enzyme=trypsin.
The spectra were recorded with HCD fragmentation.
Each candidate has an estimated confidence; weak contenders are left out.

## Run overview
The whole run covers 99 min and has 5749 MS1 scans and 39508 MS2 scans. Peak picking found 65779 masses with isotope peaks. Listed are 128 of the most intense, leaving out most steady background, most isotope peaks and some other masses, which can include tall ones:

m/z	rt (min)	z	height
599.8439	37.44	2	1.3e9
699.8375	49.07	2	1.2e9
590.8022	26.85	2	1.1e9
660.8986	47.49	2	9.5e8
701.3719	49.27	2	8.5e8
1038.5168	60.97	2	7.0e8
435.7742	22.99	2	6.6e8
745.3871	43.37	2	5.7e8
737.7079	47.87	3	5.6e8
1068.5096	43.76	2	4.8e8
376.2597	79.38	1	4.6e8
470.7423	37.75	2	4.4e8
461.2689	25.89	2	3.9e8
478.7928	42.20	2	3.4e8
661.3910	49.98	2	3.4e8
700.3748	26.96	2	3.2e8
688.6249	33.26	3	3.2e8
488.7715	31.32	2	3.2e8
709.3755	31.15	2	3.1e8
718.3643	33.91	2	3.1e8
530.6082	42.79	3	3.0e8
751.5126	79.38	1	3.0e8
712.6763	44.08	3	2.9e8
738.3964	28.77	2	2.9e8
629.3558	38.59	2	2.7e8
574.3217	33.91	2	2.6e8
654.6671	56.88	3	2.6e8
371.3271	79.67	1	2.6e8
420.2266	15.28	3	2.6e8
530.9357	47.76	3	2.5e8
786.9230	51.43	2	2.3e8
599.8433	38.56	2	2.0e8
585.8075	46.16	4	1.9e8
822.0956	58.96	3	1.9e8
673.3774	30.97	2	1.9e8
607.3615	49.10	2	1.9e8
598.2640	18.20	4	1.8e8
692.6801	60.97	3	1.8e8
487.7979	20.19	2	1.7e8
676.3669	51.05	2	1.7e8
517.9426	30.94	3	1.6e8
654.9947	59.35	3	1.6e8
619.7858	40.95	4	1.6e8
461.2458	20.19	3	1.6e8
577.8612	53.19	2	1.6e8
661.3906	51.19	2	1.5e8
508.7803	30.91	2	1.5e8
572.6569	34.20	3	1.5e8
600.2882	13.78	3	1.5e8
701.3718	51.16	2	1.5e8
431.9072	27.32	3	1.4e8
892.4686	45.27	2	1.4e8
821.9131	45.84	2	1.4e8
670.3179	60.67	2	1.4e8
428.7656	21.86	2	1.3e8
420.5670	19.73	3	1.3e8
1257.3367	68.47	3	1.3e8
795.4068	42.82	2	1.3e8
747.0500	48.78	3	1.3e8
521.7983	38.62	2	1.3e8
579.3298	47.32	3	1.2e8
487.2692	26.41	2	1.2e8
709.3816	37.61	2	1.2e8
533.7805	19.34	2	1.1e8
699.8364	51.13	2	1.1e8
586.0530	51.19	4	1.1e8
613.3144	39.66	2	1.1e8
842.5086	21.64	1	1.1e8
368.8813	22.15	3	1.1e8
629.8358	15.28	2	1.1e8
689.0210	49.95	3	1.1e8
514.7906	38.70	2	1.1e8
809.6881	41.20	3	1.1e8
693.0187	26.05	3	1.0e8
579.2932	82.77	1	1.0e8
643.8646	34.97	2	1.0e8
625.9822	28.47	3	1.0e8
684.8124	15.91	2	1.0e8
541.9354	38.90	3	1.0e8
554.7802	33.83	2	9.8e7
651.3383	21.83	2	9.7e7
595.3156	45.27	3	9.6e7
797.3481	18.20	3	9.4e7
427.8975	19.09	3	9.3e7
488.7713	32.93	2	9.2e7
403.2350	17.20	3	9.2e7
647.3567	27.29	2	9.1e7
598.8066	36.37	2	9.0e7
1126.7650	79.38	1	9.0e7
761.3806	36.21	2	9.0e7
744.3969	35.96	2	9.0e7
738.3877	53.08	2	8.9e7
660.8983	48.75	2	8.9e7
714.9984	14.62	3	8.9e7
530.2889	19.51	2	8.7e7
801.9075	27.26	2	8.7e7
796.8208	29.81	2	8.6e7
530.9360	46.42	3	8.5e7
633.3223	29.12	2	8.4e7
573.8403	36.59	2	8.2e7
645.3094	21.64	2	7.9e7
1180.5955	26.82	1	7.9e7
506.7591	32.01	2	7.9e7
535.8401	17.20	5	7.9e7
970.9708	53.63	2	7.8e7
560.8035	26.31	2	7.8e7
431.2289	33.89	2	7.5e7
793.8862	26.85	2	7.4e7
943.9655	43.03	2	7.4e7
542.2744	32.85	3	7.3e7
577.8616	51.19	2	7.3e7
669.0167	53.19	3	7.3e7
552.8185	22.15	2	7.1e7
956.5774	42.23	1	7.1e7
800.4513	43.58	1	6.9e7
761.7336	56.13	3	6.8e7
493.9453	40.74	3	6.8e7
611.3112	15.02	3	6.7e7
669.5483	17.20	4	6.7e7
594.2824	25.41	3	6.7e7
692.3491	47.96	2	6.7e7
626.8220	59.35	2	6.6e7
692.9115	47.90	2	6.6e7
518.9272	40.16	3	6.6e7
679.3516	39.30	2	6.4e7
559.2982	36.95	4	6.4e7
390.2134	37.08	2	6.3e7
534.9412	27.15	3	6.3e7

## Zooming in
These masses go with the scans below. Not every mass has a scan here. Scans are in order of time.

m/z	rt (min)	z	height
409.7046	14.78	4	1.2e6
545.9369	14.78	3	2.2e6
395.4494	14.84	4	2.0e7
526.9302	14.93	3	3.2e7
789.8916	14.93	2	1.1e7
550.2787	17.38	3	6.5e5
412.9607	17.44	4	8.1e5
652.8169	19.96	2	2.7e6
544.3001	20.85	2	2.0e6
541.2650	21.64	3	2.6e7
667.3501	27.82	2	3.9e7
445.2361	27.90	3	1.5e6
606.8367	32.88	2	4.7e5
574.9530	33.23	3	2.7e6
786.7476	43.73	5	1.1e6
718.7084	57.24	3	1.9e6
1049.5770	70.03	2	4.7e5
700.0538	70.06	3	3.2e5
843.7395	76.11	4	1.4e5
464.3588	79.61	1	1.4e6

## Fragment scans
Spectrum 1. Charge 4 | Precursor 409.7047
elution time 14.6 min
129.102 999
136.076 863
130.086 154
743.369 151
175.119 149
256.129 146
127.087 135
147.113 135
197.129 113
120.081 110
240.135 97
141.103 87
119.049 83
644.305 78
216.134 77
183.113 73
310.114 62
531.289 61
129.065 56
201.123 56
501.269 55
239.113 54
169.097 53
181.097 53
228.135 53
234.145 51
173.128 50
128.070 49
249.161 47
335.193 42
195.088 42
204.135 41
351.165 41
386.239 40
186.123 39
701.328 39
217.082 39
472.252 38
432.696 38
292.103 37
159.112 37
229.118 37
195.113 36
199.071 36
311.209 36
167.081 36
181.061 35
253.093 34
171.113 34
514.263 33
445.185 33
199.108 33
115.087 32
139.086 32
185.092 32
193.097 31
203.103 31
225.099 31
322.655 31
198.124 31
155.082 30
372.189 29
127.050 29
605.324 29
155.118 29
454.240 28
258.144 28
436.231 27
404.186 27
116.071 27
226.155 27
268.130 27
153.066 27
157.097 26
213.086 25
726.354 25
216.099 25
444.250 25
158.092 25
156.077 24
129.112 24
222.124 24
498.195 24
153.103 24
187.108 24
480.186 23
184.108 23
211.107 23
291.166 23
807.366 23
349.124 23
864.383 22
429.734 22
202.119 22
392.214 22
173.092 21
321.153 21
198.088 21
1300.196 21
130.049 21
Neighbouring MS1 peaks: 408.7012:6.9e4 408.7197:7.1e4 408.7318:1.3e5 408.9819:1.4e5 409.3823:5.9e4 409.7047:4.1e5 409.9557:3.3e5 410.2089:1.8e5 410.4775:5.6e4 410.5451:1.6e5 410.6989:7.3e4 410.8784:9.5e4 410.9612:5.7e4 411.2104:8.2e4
Annotation: [(129.102, "y1-H2O"), (130.086, "y1-NH3"), (136.076, "imm Y"), (147.113, "y1"), (198.124, "b2-H2O"), (199.108, "b2-NH3"), (216.134, "b2"), (234.145, "y2"), (311.209, "b3-H2O"), (322.655, "y5²⁺"), (335.193, "y3"), (351.165, "y6²⁺"), (432.696, "y7²⁺"), (444.250, "b4"), (454.240, "y4-H2O"), (472.252, "y4"), (498.195, "int(D[+57.0215]HTS)"), (644.305, "y5"), (701.328, "y6"), (864.383, "y7")]
Likeliest peptide: SKLDSQIYGD[+57.0215]HTSK
How sure: weak
Not ruled out: [+57.0215]-SKLDSQIYGDHTSK - very weak; SKLD[+57.0215]SQIYGDHTSK - very weak; SK[+57.0215]LDSQIYGDHTSK - very weak
The peaks do not settle the modification site.

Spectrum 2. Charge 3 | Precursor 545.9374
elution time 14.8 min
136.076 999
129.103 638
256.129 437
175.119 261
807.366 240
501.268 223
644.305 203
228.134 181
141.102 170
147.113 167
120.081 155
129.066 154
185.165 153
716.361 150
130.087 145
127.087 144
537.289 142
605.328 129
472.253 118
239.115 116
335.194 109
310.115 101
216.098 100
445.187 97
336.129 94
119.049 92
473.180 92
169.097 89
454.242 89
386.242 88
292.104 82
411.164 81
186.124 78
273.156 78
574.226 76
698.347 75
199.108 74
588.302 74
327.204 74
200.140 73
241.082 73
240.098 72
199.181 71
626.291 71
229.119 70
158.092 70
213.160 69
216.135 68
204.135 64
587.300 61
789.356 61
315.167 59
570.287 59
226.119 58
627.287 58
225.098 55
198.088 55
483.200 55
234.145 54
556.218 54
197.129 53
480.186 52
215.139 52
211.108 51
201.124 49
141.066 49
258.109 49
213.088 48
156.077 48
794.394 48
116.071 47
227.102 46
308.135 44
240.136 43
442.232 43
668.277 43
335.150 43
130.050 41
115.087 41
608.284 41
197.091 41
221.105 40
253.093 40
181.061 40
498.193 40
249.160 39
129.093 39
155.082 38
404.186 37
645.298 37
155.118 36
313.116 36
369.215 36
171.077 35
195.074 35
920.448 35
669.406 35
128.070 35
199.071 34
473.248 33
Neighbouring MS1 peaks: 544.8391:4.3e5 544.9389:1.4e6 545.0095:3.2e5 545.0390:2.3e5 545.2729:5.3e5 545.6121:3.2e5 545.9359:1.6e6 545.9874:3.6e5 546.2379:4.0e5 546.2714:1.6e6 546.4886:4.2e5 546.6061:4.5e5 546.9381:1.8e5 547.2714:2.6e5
Annotation: [(129.103, "y1-H2O"), (130.087, "y1-NH3"), (136.076, "imm Y"), (147.113, "y1"), (216.135, "y2-H2O"), (234.145, "y2"), (256.129, "b2-NH3"), (273.156, "b2"), (310.115, "int(GDH)"), (335.194, "y3"), (369.215, "b3-NH3"), (386.242, "b3"), (404.186, "y7²⁺"), (411.164, "int(GDHT)"), (454.242, "y4-H2O"), (472.253, "y4"), (473.180, "int(YGDH)"), (501.268, "b4"), (570.287, "b5-H2O"), (588.302, "b5"), (626.291, "y6-H2O"), (644.305, "y6"), (698.347, "b6-H2O"), (716.361, "b6"), (789.356, "y7-H2O"), (807.366, "y7"), (920.448, "y8")]
Likeliest peptide: [+57.0215]-SKLDSQIYGDHTSK
How sure: weak
Not ruled out: SK[+57.0215]LDSQIYGDHTSK - very weak
The peaks do not settle the modification site.

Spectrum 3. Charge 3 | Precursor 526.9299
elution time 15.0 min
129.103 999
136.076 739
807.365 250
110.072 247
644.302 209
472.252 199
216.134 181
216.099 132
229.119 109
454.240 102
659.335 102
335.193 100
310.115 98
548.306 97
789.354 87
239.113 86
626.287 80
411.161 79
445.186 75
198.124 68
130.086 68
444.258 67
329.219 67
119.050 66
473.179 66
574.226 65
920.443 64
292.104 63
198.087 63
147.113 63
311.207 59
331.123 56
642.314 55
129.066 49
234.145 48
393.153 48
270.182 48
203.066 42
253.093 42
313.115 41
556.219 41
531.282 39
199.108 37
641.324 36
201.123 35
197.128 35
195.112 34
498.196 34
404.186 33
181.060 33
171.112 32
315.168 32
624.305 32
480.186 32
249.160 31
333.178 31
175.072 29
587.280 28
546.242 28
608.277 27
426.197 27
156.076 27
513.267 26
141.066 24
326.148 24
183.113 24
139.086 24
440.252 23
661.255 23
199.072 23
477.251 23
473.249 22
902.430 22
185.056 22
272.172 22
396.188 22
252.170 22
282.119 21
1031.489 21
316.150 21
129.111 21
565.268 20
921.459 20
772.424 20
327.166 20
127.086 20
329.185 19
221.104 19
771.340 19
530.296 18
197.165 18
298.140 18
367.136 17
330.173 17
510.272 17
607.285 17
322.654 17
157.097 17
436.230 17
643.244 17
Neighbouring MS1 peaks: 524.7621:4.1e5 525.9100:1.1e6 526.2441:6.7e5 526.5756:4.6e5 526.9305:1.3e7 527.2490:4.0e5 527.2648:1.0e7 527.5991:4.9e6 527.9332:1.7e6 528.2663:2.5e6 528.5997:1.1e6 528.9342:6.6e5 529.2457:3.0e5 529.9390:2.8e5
Annotation: [(110.072, "imm H"), (129.103, "y1-H2O"), (130.086, "y1-NH3"), (136.076, "imm Y"), (147.113, "y1"), (175.072, "int(DS-CO)"), (185.056, "int(DS-H2O)"), (198.087, "int(SQ-H2O)"), (198.124, "b2-H2O"), (199.108, "b2-NH3"), (201.123, "int(LD-CO)"), (203.066, "int(DS)"), (216.099, "int(SQ)"), (216.134, "b2"), (221.104, "int(HT-H2O)"), (229.119, "int(LD)"), (234.145, "y2"), (239.113, "int(HT)"), (253.093, "int(DH)"), (298.140, "int(LDS-H2O)"), (310.115, "int(GDH)"), (311.207, "b3-H2O"), (313.115, "int(DSQ-H2O)"), (316.150, "int(LDS)"), (322.654, "y6²⁺"), (326.148, "int(HTS)"), (329.185, "int(SQI)"), (329.219, "b3"), (330.173, "b6²⁺"), (331.123, "int(DSQ)"), (335.193, "y3"), (404.186, "y7²⁺"), (411.161, "int(GDHT)"), (454.240, "y4-H2O"), (472.252, "y4"), (473.179, "int(YGDH)"), (513.267, "b5-H2O"), (531.282, "b5"), (587.280, "y5"), (626.287, "y6-H2O"), (641.324, "b6-H2O"), (642.314, "b6-NH3"), (644.302, "y6"), (659.335, "b6"), (772.424, "b7"), (789.354, "y7-H2O"), (807.365, "y7"), (902.430, "y8-H2O"), (920.443, "y8"), (1031.489, "y9-NH3")]
Likeliest peptide: SKLDSQIYGDHTSK
How sure: very strong

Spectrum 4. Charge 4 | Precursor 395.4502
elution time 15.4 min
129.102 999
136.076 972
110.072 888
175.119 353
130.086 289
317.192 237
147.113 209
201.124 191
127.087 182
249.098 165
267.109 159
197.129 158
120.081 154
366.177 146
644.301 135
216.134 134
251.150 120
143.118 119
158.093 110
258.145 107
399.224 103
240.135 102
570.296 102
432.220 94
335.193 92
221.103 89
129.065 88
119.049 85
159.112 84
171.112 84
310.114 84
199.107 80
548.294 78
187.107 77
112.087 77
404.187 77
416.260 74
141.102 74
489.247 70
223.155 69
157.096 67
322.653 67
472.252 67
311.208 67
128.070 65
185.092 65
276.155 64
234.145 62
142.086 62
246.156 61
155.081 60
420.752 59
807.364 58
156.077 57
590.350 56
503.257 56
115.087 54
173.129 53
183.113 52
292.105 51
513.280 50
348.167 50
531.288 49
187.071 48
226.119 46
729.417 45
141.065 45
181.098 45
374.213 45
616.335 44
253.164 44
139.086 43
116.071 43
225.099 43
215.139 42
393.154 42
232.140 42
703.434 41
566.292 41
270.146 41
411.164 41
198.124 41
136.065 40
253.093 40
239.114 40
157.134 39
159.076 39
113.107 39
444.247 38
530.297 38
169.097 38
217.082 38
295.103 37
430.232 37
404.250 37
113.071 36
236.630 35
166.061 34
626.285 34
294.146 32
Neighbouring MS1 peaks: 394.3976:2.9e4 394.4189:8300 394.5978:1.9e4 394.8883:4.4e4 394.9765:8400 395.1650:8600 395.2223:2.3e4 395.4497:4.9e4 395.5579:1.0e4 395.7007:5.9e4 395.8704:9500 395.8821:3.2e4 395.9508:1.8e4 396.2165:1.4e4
Same neutral mass as scan 3, at another charge and at about the same time. The peaks in common include that scan's y1, y2, y3, y4, y6, y6²⁺, y7 and y7²⁺.
Annotation: [(110.072, "imm H"), (129.102, "y1-H2O"), (130.086, "y1-NH3"), (136.076, "imm Y"), (147.113, "y1"), (198.124, "b2-H2O"), (199.107, "b2-NH3"), (216.134, "b2"), (234.145, "y2"), (236.630, "y4²⁺"), (294.146, "y5²⁺"), (310.114, "int(GDH)"), (311.208, "b3-H2O"), (322.653, "y6²⁺"), (335.193, "y3"), (404.187, "y7²⁺"), (411.164, "int(GDHT)"), (444.247, "b4"), (472.252, "y4"), (626.285, "y6-H2O"), (644.301, "y6"), (807.364, "y7")]
Likeliest peptide: SKLDSQIYGDHTSK
How sure: very strong

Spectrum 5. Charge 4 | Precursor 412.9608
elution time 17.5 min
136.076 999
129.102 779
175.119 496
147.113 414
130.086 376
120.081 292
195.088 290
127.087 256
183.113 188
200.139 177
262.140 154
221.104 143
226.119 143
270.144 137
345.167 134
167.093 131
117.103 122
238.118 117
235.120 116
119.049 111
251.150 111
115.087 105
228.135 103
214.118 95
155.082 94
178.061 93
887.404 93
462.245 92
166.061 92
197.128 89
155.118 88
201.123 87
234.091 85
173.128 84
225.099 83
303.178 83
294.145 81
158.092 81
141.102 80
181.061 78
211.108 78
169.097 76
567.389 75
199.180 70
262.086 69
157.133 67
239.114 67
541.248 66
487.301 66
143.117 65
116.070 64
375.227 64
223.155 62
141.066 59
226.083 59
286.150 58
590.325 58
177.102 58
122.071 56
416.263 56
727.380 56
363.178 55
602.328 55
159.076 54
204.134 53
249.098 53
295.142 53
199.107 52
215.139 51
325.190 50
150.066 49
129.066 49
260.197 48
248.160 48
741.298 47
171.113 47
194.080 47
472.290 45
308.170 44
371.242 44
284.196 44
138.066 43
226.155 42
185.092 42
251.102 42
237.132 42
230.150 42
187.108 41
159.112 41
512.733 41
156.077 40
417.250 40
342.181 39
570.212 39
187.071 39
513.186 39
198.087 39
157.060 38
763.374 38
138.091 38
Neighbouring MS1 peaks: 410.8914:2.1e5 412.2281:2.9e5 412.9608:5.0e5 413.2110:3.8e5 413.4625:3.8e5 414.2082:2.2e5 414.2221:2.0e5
Annotation: [(129.102, "y1-H2O"), (130.086, "y1-NH3"), (147.113, "y1"), (200.139, "a2"), (211.108, "b2-NH3"), (214.118, "y5³⁺"), (228.135, "b2"), (262.140, "y2"), (342.181, "b3"), (375.227, "y3"), (512.733, "y8²⁺"), (541.248, "y9²⁺"), (727.380, "y6"), (887.404, "y7")]
Likeliest peptide: VQNLLGHC[+57.0215]SQHLDK
How sure: very strong

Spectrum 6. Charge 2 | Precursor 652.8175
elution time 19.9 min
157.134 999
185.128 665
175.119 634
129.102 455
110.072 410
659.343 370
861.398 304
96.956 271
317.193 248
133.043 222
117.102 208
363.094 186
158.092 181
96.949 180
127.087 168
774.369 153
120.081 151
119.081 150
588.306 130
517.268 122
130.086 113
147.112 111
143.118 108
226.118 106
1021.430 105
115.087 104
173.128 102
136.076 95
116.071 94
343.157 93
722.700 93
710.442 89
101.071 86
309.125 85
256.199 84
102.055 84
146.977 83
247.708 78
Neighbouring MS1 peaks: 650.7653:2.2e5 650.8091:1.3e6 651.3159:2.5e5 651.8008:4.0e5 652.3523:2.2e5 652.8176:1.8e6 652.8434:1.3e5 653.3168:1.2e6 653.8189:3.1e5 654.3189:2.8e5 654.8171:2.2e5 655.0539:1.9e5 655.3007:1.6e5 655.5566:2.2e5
Annotation: [(102.055, "imm E"), (133.043, "imm C(cam)"), (157.134, "a2"), (158.092, "y1-NH3"), (175.119, "y1"), (185.128, "b2"), (256.199, "a3"), (317.193, "y3"), (343.157, "int(AAAE)"), (363.094, "int(C[+57.0215]SD)"), (517.268, "y5"), (588.306, "y6"), (659.343, "y7"), (774.369, "y8"), (861.398, "y9"), (1021.430, "y10")]
Likeliest peptide: AIVC[+57.0215]SDAAAEAAR
How sure: very strong

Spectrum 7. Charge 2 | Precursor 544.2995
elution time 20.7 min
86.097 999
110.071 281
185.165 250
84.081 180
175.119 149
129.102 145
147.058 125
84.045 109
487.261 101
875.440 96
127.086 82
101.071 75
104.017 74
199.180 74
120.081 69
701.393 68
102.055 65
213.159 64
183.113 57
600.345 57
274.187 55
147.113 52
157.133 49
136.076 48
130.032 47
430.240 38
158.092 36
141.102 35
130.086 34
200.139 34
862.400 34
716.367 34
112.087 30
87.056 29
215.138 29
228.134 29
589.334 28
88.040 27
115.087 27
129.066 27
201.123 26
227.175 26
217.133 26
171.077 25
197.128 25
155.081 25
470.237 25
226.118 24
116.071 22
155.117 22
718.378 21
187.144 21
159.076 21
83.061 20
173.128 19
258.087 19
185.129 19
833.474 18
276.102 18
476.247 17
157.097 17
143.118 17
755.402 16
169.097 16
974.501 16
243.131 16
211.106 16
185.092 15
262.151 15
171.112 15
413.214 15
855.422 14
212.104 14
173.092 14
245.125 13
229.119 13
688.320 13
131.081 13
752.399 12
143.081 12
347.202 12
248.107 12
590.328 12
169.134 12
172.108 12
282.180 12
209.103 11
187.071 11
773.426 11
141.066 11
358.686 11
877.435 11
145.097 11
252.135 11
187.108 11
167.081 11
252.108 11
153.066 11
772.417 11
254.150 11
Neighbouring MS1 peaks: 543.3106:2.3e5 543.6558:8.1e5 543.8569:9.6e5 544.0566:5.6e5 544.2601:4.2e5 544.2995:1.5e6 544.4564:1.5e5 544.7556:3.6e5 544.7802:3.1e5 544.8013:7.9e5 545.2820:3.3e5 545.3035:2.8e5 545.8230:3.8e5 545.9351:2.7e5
Annotation: [(86.097, "imm L/I"), (112.087, "imm R-NH3"), (127.086, "int(GP-CO)"), (131.081, "int(AS-CO)"), (141.066, "int(AS-H2O)"), (141.102, "int(PA-CO)"), (143.118, "int(LG-CO)"), (155.081, "int(GP)"), (158.092, "y1-NH3"), (159.076, "int(AS)"), (169.097, "int(PA)"), (171.112, "int(LG)"), (175.119, "y1"), (185.165, "a2"), (187.144, "int(TL-CO)"), (197.128, "int(TL-H2O)"), (213.159, "b2"), (215.138, "int(TL)"), (226.118, "int(GPA)"), (245.125, "y2-NH3"), (248.107, "int(C[+71.0371]T-CO)"), (262.151, "y2"), (276.102, "int(C[+71.0371]T)"), (413.214, "y4-NH3"), (430.240, "y4"), (487.261, "y5"), (600.345, "y6"), (701.393, "y7"), (875.440, "y8"), (974.501, "y9")]
Likeliest peptide: IVC[+71.0371]TLGPASR
How sure: moderate

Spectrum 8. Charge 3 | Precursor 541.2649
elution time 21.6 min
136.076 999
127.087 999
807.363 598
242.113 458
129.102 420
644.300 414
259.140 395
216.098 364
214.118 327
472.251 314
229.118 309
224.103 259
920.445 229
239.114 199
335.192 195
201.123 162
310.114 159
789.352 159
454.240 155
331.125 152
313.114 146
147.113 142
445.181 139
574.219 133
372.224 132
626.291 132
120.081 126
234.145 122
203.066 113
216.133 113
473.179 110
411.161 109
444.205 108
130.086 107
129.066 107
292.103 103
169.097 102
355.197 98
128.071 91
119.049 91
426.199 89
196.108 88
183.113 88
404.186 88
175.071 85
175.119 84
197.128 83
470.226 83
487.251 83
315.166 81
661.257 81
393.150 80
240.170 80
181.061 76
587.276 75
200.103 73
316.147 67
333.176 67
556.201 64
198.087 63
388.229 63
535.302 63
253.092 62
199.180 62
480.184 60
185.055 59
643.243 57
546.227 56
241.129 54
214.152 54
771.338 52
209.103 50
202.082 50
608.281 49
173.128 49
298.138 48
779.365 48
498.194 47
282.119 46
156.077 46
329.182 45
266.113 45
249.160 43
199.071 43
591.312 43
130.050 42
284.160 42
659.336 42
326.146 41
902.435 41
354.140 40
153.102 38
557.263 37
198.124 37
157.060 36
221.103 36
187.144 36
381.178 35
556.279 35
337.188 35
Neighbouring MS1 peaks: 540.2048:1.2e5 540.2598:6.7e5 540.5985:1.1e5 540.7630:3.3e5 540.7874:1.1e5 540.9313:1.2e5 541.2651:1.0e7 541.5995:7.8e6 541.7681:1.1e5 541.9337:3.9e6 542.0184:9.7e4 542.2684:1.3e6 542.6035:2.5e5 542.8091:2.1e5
Relative to scan 4, the neutral mass is about 43.00 Da heavier. The peaks in common include scan 4's y1, y2, y3, y4, y6, y7 and y7²⁺. Shifted by that mass: that scan's b2 to 259.140, b4 to 487.251.
Annotation: [(129.102, "y1-H2O"), (130.086, "y1-NH3"), (136.076, "imm Y"), (147.113, "y1"), (175.071, "int(DS-CO)"), (185.055, "int(DS-H2O)"), (198.087, "int(SQ-H2O)"), (201.123, "int(LD-CO)"), (203.066, "int(DS)"), (216.098, "int(SQ)"), (216.133, "y2-H2O"), (221.103, "int(HT-H2O)"), (229.118, "int(LD)"), (234.145, "y2"), (239.114, "int(HT)"), (241.129, "b2-H2O"), (242.113, "b2-NH3"), (253.092, "int(DH)"), (259.140, "b2"), (298.138, "int(LDS-H2O)"), (310.114, "int(GDH)"), (313.114, "int(DSQ-H2O)"), (316.147, "int(LDS)"), (326.146, "int(HTS)"), (329.182, "int(SQI)"), (331.125, "int(DSQ)"), (335.192, "y3"), (354.140, "int(DHT)"), (355.197, "b3-NH3"), (372.224, "b3"), (404.186, "y7²⁺"), (411.161, "int(GDHT)"), (444.205, "int(LDSQ)"), (454.240, "y4-H2O"), (470.226, "b4-NH3"), (472.251, "y4"), (473.179, "int(YGDH)"), (487.251, "b4"), (587.276, "y5"), (626.291, "y6-H2O"), (644.300, "y6"), (789.352, "y7-H2O"), (807.363, "y7"), (902.435, "y8-H2O"), (920.445, "y8")]
Likeliest peptide: SK[+43.0058]LDSQIYGDHTSK
How sure: moderate
Not ruled out: [+43.0058]-SKLDSQIYGDHTSK - very weak
The peaks do not settle the modification site.

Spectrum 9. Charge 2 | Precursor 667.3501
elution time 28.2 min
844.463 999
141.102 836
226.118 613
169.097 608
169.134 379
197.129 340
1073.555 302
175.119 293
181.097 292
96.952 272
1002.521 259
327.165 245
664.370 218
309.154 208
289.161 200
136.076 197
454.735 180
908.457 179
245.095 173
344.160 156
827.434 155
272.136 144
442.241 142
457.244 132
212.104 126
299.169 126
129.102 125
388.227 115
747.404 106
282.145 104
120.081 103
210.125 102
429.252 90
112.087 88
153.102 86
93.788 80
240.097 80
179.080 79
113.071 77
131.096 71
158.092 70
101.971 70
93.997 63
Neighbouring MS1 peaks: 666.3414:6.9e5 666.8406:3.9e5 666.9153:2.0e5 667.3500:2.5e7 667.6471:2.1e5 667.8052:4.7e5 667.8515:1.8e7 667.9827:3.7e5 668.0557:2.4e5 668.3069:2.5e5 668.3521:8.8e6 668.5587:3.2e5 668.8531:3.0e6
Annotation: [(112.087, "imm R-NH3"), (136.076, "imm Y"), (158.092, "y1-NH3"), (169.134, "a2"), (175.119, "y1"), (197.129, "b2"), (226.118, "int(PAG)"), (272.136, "y2-NH3"), (289.161, "y2"), (327.165, "int(PAGT)"), (388.227, "y3"), (454.735, "y7²⁺"), (664.370, "y5"), (844.463, "y7-CH4SO"), (908.457, "y7")]
Likeliest peptide: VPAGTPM[+15.9949]YLVNR
How sure: very strong

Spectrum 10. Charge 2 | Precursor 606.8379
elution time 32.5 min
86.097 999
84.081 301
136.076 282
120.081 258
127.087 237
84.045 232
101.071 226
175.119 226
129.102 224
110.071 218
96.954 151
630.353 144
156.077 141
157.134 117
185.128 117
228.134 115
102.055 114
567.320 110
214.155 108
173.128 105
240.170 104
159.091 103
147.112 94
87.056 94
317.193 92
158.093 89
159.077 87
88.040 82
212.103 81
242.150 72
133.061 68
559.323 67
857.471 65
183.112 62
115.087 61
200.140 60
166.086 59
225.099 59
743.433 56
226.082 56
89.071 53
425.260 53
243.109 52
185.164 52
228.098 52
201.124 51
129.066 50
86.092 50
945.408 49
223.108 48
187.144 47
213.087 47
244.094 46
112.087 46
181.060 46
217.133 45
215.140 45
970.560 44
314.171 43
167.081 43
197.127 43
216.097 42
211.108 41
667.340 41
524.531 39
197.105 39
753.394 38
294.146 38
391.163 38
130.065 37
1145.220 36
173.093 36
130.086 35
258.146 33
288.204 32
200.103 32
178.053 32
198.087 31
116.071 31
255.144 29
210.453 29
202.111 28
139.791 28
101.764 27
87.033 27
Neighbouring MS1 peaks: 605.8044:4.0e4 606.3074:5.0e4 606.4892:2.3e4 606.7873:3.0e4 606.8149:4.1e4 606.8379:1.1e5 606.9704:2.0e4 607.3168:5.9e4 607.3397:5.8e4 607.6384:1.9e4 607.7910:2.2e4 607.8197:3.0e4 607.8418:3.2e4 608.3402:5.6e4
Annotation: [(84.045, "imm E-H2O"), (86.097, "imm L/I"), (87.056, "imm N"), (101.071, "a1"), (102.055, "imm E"), (112.087, "imm R-NH3"), (158.093, "y1-NH3"), (175.119, "y1"), (225.099, "b2-H2O"), (226.082, "b2-NH3"), (243.109, "b2"), (314.171, "int(ALE)"), (317.193, "y3"), (559.323, "y5"), (630.353, "y6"), (743.433, "y7"), (857.471, "y8"), (970.560, "y9")]
Likeliest peptide: QNLNIALEAAR
How sure: very strong

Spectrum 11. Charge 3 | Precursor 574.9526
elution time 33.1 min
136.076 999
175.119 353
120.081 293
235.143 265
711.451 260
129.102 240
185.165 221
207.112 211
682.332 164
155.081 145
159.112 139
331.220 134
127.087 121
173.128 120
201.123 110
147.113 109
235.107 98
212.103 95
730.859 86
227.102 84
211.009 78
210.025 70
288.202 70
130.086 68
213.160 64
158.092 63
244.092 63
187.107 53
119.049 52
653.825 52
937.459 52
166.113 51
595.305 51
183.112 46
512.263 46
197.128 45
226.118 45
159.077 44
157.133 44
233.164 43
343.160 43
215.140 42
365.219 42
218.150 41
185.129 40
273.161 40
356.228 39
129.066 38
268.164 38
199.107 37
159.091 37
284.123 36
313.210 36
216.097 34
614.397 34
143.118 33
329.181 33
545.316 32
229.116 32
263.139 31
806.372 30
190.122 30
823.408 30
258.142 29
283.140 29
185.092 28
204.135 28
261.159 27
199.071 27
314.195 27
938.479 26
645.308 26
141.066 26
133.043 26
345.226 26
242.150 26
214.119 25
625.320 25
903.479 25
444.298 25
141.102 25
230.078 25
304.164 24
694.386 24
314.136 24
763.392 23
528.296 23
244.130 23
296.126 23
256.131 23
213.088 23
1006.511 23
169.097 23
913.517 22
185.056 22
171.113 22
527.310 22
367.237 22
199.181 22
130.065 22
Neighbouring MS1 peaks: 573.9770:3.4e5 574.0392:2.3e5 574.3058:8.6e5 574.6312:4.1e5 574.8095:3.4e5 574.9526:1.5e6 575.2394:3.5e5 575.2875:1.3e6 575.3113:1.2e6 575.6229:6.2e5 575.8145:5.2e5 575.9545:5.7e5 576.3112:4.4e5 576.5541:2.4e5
Annotation: [(136.076, "imm Y"), (158.092, "y1-NH3"), (166.113, "y2²⁺"), (175.119, "y1"), (212.103, "int(PGG)"), (235.143, "a2"), (263.139, "b2"), (273.161, "y4²⁺"), (284.123, "int(GPE)"), (296.126, "int(PES-H2O)"), (313.210, "y2-H2O"), (314.136, "int(PES)"), (314.195, "y2-NH3"), (331.220, "y2"), (512.263, "y8²⁺"), (527.310, "y4-H2O"), (545.316, "y4"), (645.308, "y11-NH3²⁺"), (653.825, "y11²⁺"), (682.332, "y12²⁺"), (730.859, "y13²⁺"), (806.372, "y6-NH3"), (823.408, "y6")]
Likeliest peptide: YVPGGPESIYDVDRR
How sure: very strong

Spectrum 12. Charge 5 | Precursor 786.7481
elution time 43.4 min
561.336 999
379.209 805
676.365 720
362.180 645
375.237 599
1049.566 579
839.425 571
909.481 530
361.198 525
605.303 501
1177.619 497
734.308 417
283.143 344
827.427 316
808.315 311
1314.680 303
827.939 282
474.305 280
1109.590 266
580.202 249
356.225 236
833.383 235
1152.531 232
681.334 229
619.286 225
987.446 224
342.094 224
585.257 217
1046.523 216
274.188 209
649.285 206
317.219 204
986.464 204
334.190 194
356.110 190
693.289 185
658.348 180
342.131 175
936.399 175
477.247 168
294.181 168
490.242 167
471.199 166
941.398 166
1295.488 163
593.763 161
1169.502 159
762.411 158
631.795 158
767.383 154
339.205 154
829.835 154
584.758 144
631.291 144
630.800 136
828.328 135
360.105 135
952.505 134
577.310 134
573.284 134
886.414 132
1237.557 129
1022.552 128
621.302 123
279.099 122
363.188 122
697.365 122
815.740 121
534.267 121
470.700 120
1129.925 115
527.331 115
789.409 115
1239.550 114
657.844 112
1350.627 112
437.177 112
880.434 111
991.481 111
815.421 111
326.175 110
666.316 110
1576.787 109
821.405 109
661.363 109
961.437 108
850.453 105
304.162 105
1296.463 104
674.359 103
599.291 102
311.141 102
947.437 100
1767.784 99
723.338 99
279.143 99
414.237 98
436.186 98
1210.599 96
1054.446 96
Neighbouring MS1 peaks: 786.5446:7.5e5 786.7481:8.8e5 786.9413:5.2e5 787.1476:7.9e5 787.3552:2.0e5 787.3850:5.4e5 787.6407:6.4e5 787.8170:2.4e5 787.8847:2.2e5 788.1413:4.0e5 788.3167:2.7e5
Annotation: [(274.188, "y2"), (279.099, "int(YD)"), (339.205, "int(GAPI)"), (342.094, "int(EDD-H2O)"), (342.131, "int(DPE)"), (360.105, "int(EDD)"), (361.198, "b3-H2O"), (362.180, "b3-NH3"), (375.237, "y3"), (379.209, "b3"), (470.700, "b8-H2O²⁺"), (471.199, "b8-NH3²⁺"), (474.305, "y4"), (477.247, "int(PEIH)"), (534.267, "int(PEIHG)"), (561.336, "y5"), (573.284, "b5-H2O"), (580.202, "int(PDDHD)"), (584.758, "b10-H2O²⁺"), (585.257, "b10-NH3²⁺"), (593.763, "b10²⁺"), (605.303, "int(PEIHGA)"), (649.285, "b11-NH3²⁺"), (657.844, "y12²⁺"), (658.348, "y6-H2O"), (676.365, "y6"), (693.289, "int(PDDHDL)"), (821.405, "y7-H2O"), (827.427, "y15²⁺"), (828.328, "b14-H2O²⁺"), (839.425, "y7"), (952.505, "y8"), (1049.566, "y9"), (1054.446, "b9-NH3"), (1129.925, "b19-NH3²⁺"), (1169.502, "b10-NH3"), (1177.619, "y11"), (1314.680, "y12")]
Likeliest peptide: QHIPDDHDLDQEDDEDDQDPEIHGAPIYDSVTVR as its M+1 isotope
How sure: strong

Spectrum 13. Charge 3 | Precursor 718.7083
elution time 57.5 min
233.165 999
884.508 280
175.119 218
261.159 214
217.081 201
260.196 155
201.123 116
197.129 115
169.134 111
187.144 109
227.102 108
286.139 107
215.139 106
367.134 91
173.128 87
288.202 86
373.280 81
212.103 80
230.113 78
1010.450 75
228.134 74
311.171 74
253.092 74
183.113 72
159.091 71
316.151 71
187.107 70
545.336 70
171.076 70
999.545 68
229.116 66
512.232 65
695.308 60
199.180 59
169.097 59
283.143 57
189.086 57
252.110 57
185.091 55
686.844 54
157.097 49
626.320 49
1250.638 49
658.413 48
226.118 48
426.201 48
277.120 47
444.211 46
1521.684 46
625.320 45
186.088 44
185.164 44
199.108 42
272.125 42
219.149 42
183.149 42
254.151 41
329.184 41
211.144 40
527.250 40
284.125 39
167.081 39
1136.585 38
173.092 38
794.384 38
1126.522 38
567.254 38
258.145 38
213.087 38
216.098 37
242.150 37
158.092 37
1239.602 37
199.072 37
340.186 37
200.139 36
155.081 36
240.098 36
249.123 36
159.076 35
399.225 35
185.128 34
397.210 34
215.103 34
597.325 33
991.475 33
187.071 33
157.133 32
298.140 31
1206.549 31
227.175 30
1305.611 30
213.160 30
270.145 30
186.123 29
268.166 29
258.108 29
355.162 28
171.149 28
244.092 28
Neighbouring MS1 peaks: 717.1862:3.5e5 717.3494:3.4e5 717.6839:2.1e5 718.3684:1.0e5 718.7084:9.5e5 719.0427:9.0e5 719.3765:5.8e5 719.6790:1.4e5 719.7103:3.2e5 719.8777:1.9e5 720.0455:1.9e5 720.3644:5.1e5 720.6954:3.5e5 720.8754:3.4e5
Annotation: [(187.144, "y3²⁺"), (212.103, "int(GAT-H2O)"), (228.134, "int(VGA)"), (230.113, "int(GAT)"), (233.165, "a2"), (260.196, "y2"), (261.159, "b2"), (272.125, "int(DVG)"), (286.139, "int(IGD)"), (298.140, "int(TDV-H2O)"), (316.151, "int(TDV)"), (329.184, "int(VGAT)"), (340.186, "int(PEI)"), (367.134, "int(NHD)"), (373.280, "y3"), (397.210, "int(PEIG)"), (399.225, "int(IGDL)"), (512.232, "int(PEIGD)"), (625.320, "int(PEIGDL)"), (658.413, "y6"), (884.508, "y8"), (1136.585, "y10"), (1250.638, "y11")]
Likeliest peptide: FITDVGATVNHDPEIGDLLK
How sure: strong

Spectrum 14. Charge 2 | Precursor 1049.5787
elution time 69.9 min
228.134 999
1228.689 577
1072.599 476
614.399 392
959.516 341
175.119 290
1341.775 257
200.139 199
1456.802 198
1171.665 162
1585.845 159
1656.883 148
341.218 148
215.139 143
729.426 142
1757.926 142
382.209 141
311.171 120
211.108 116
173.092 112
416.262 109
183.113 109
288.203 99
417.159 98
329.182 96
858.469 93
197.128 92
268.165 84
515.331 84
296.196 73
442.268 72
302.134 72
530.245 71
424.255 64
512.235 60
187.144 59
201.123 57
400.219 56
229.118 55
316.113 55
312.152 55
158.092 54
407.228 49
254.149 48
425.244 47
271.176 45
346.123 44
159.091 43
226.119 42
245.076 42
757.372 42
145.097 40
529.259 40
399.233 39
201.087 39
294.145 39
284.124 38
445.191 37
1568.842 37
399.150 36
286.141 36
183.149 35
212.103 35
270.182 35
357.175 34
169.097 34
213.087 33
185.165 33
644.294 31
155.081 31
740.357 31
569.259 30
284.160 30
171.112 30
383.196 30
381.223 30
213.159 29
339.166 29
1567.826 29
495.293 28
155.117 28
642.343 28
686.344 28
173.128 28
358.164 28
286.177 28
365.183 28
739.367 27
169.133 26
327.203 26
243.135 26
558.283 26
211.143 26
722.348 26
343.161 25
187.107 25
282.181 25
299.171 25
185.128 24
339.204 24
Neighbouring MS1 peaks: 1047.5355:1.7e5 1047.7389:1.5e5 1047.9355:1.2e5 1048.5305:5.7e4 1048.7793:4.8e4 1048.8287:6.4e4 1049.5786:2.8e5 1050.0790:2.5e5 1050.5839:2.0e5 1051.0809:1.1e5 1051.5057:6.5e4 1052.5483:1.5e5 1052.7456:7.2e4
Annotation: [(145.097, "int(TA-CO)"), (155.081, "int(TA-H2O)"), (158.092, "y1-NH3"), (171.112, "int(LG)"), (173.092, "int(TA)"), (175.119, "y1"), (185.165, "int(VI-CO)"), (187.144, "int(IT-CO)"), (197.128, "int(IT-H2O)"), (200.139, "a2"), (201.087, "int(AE)"), (201.123, "int(DL-CO)"), (211.108, "b2-NH3"), (213.159, "int(VI)"), (215.139, "int(IT)"), (228.134, "b2"), (229.118, "int(DL)"), (245.076, "int(ED)"), (268.165, "int(ITA-H2O)"), (270.182, "int(LGV)"), (271.176, "y2-NH3"), (284.124, "int(TAE-H2O)"), (286.141, "int(DLG)"), (286.177, "int(ITA)"), (288.203, "y2"), (302.134, "int(TAE)"), (311.171, "int(NIT-H2O)"), (316.113, "int(AED)"), (327.203, "int(VVQ)"), (329.182, "int(NIT)"), (341.218, "b3"), (346.123, "int(TED)"), (358.164, "int(EDL)"), (399.233, "y3-NH3"), (400.219, "int(NITA)"), (416.262, "y3"), (417.159, "int(TAED)"), (424.255, "b4-H2O"), (425.244, "b4-NH3"), (442.268, "b4"), (445.191, "int(TEDV)"), (495.293, "b5-H2O"), (515.331, "y4"), (614.399, "y5"), (642.343, "b6"), (729.426, "y6"), (739.367, "b7-H2O"), (757.372, "b7"), (858.469, "y7"), (959.516, "y8"), (1072.599, "y9"), (1171.665, "y10"), (1228.689, "y11"), (1341.775, "y12"), (1456.802, "y13"), (1567.826, "y14-H2O"), (1568.842, "y14-H2O 13C"), (1585.845, "y14"), (1656.883, "y15"), (1757.926, "y16")]
Likeliest peptide: INITAEDLGVITEDVVQLR
How sure: very strong

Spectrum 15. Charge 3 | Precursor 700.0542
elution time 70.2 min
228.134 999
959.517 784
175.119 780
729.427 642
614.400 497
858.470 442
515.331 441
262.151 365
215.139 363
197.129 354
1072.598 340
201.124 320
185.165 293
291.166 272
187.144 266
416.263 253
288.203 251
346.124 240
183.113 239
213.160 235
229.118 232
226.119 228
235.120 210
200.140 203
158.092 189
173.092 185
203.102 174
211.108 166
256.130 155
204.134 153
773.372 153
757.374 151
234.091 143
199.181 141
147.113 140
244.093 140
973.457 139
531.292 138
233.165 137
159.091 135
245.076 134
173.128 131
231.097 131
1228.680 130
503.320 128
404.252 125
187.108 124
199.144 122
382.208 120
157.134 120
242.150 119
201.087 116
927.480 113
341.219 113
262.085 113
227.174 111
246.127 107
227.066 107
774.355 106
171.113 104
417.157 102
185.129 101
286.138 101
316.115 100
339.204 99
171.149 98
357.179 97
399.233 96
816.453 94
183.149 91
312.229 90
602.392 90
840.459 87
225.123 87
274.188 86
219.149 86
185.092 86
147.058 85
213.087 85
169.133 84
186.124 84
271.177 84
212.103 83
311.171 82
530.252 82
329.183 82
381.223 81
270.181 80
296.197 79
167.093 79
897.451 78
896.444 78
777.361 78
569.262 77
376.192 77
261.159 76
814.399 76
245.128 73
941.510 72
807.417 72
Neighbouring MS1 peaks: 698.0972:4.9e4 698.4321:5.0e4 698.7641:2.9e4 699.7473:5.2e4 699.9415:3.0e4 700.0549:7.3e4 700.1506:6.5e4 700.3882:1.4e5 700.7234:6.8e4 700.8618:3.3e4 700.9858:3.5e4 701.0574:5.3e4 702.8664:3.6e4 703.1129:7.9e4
The same neutral mass as scan 14, at another charge and at about the same time. Shared peaks include scan 14's y2, y3, y4, y5, y6, y7, y8 and y9.
Annotation: [(158.092, "y1-NH3"), (175.119, "y1"), (200.140, "a2"), (211.108, "b2-NH3"), (228.134, "b2"), (270.181, "int(LGV)"), (271.177, "y2-NH3"), (286.138, "int(DLG)"), (288.203, "y2"), (311.171, "int(NIT-H2O)"), (316.115, "int(AED)"), (329.183, "int(NIT)"), (341.219, "b3"), (346.124, "int(TED)"), (399.233, "y3-NH3"), (416.263, "y3"), (515.331, "y4"), (614.400, "y5"), (729.427, "y6"), (757.374, "b7"), (840.459, "y7-H2O"), (858.470, "y7"), (927.480, "b9"), (941.510, "y8-H2O"), (959.517, "y8"), (1072.598, "y9")]
Likeliest peptide: INITAEDLGVITEDVVQLR
How sure: very strong

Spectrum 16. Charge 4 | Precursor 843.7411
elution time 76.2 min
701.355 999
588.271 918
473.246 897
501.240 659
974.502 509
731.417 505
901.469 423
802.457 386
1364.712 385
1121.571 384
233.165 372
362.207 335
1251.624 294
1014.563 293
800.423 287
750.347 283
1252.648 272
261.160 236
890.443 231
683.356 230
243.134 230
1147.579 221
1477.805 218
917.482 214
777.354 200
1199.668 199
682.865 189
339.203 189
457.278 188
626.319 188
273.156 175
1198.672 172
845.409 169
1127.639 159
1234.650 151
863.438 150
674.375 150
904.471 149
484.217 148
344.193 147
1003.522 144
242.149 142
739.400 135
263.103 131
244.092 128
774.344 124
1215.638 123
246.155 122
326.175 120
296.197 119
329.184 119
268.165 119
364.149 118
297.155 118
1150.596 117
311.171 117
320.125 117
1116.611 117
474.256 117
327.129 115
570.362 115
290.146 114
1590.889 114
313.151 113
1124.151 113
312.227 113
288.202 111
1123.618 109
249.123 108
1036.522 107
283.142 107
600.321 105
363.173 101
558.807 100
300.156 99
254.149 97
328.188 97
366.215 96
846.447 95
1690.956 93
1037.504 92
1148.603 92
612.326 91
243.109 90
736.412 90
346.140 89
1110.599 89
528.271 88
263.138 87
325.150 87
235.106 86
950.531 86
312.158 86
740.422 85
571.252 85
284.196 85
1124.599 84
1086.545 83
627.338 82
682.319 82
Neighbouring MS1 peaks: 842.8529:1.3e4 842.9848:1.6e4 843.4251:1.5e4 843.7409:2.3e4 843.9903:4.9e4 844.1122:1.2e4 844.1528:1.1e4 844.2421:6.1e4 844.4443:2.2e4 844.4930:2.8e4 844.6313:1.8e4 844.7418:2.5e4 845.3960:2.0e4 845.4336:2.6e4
Annotation: [(273.156, "int(SGK)"), (290.146, "y2"), (300.156, "int(IDA)"), (312.227, "int(LVV)"), (327.129, "int(PND)"), (339.203, "int(LPQ)"), (344.193, "b3-H2O"), (362.207, "b3"), (363.173, "int(PQH)"), (457.278, "b4-H2O"), (484.217, "y4-NH3"), (501.240, "y4"), (571.252, "y5-NH3"), (588.271, "y5"), (626.319, "b11²⁺"), (682.865, "b12²⁺"), (683.356, "y6-H2O"), (701.355, "y6"), (739.400, "b13²⁺"), (800.423, "y7"), (901.469, "y8"), (950.531, "b8"), (1014.563, "y9"), (1110.599, "y10-NH3"), (1127.639, "y10"), (1198.672, "y11"), (1199.668, "y11 13C"), (1251.624, "b11"), (1364.712, "b12"), (1477.805, "b13"), (1590.889, "b14")]
Likeliest peptide: TIFLPQHIDADLILVVLSGKAILTVLSPNDR
How sure: very strong

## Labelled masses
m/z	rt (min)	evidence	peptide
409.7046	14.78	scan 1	SKLDSQIYGD[+57.0215]HTSK (only a guess)
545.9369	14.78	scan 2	[+57.0215]-SKLDSQIYGDHTSK (only a guess)
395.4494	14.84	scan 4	SKLDSQIYGDHTSK
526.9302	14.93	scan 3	SKLDSQIYGDHTSK
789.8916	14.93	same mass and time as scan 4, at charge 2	SKLDSQIYGDHTSK
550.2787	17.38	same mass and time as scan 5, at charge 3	VQNLLGHC[+57.0215]SQHLDK
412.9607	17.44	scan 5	VQNLLGHC[+57.0215]SQHLDK
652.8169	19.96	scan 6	AIVC[+57.0215]SDAAAEAAR
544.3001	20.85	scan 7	IVC[+71.0371]TLGPASR (uncertain)
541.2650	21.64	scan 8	SK[+43.0058]LDSQIYGDHTSK (site uncertain)
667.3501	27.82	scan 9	VPAGTPM[+15.9949]YLVNR
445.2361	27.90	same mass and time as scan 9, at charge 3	VPAGTPM[+15.9949]YLVNR
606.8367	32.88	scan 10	QNLNIALEAAR
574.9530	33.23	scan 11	YVPGGPESIYDVDRR
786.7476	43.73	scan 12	QHIPDDHDLDQEDDEDDQDPEIHGAPIYDSVTVR as its M+1 isotope
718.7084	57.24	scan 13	FITDVGATVNHDPEIGDLLK
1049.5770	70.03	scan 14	INITAEDLGVITEDVVQLR
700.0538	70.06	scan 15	INITAEDLGVITEDVVQLR
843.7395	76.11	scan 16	TIFLPQHIDADLILVVLSGKAILTVLSPNDR
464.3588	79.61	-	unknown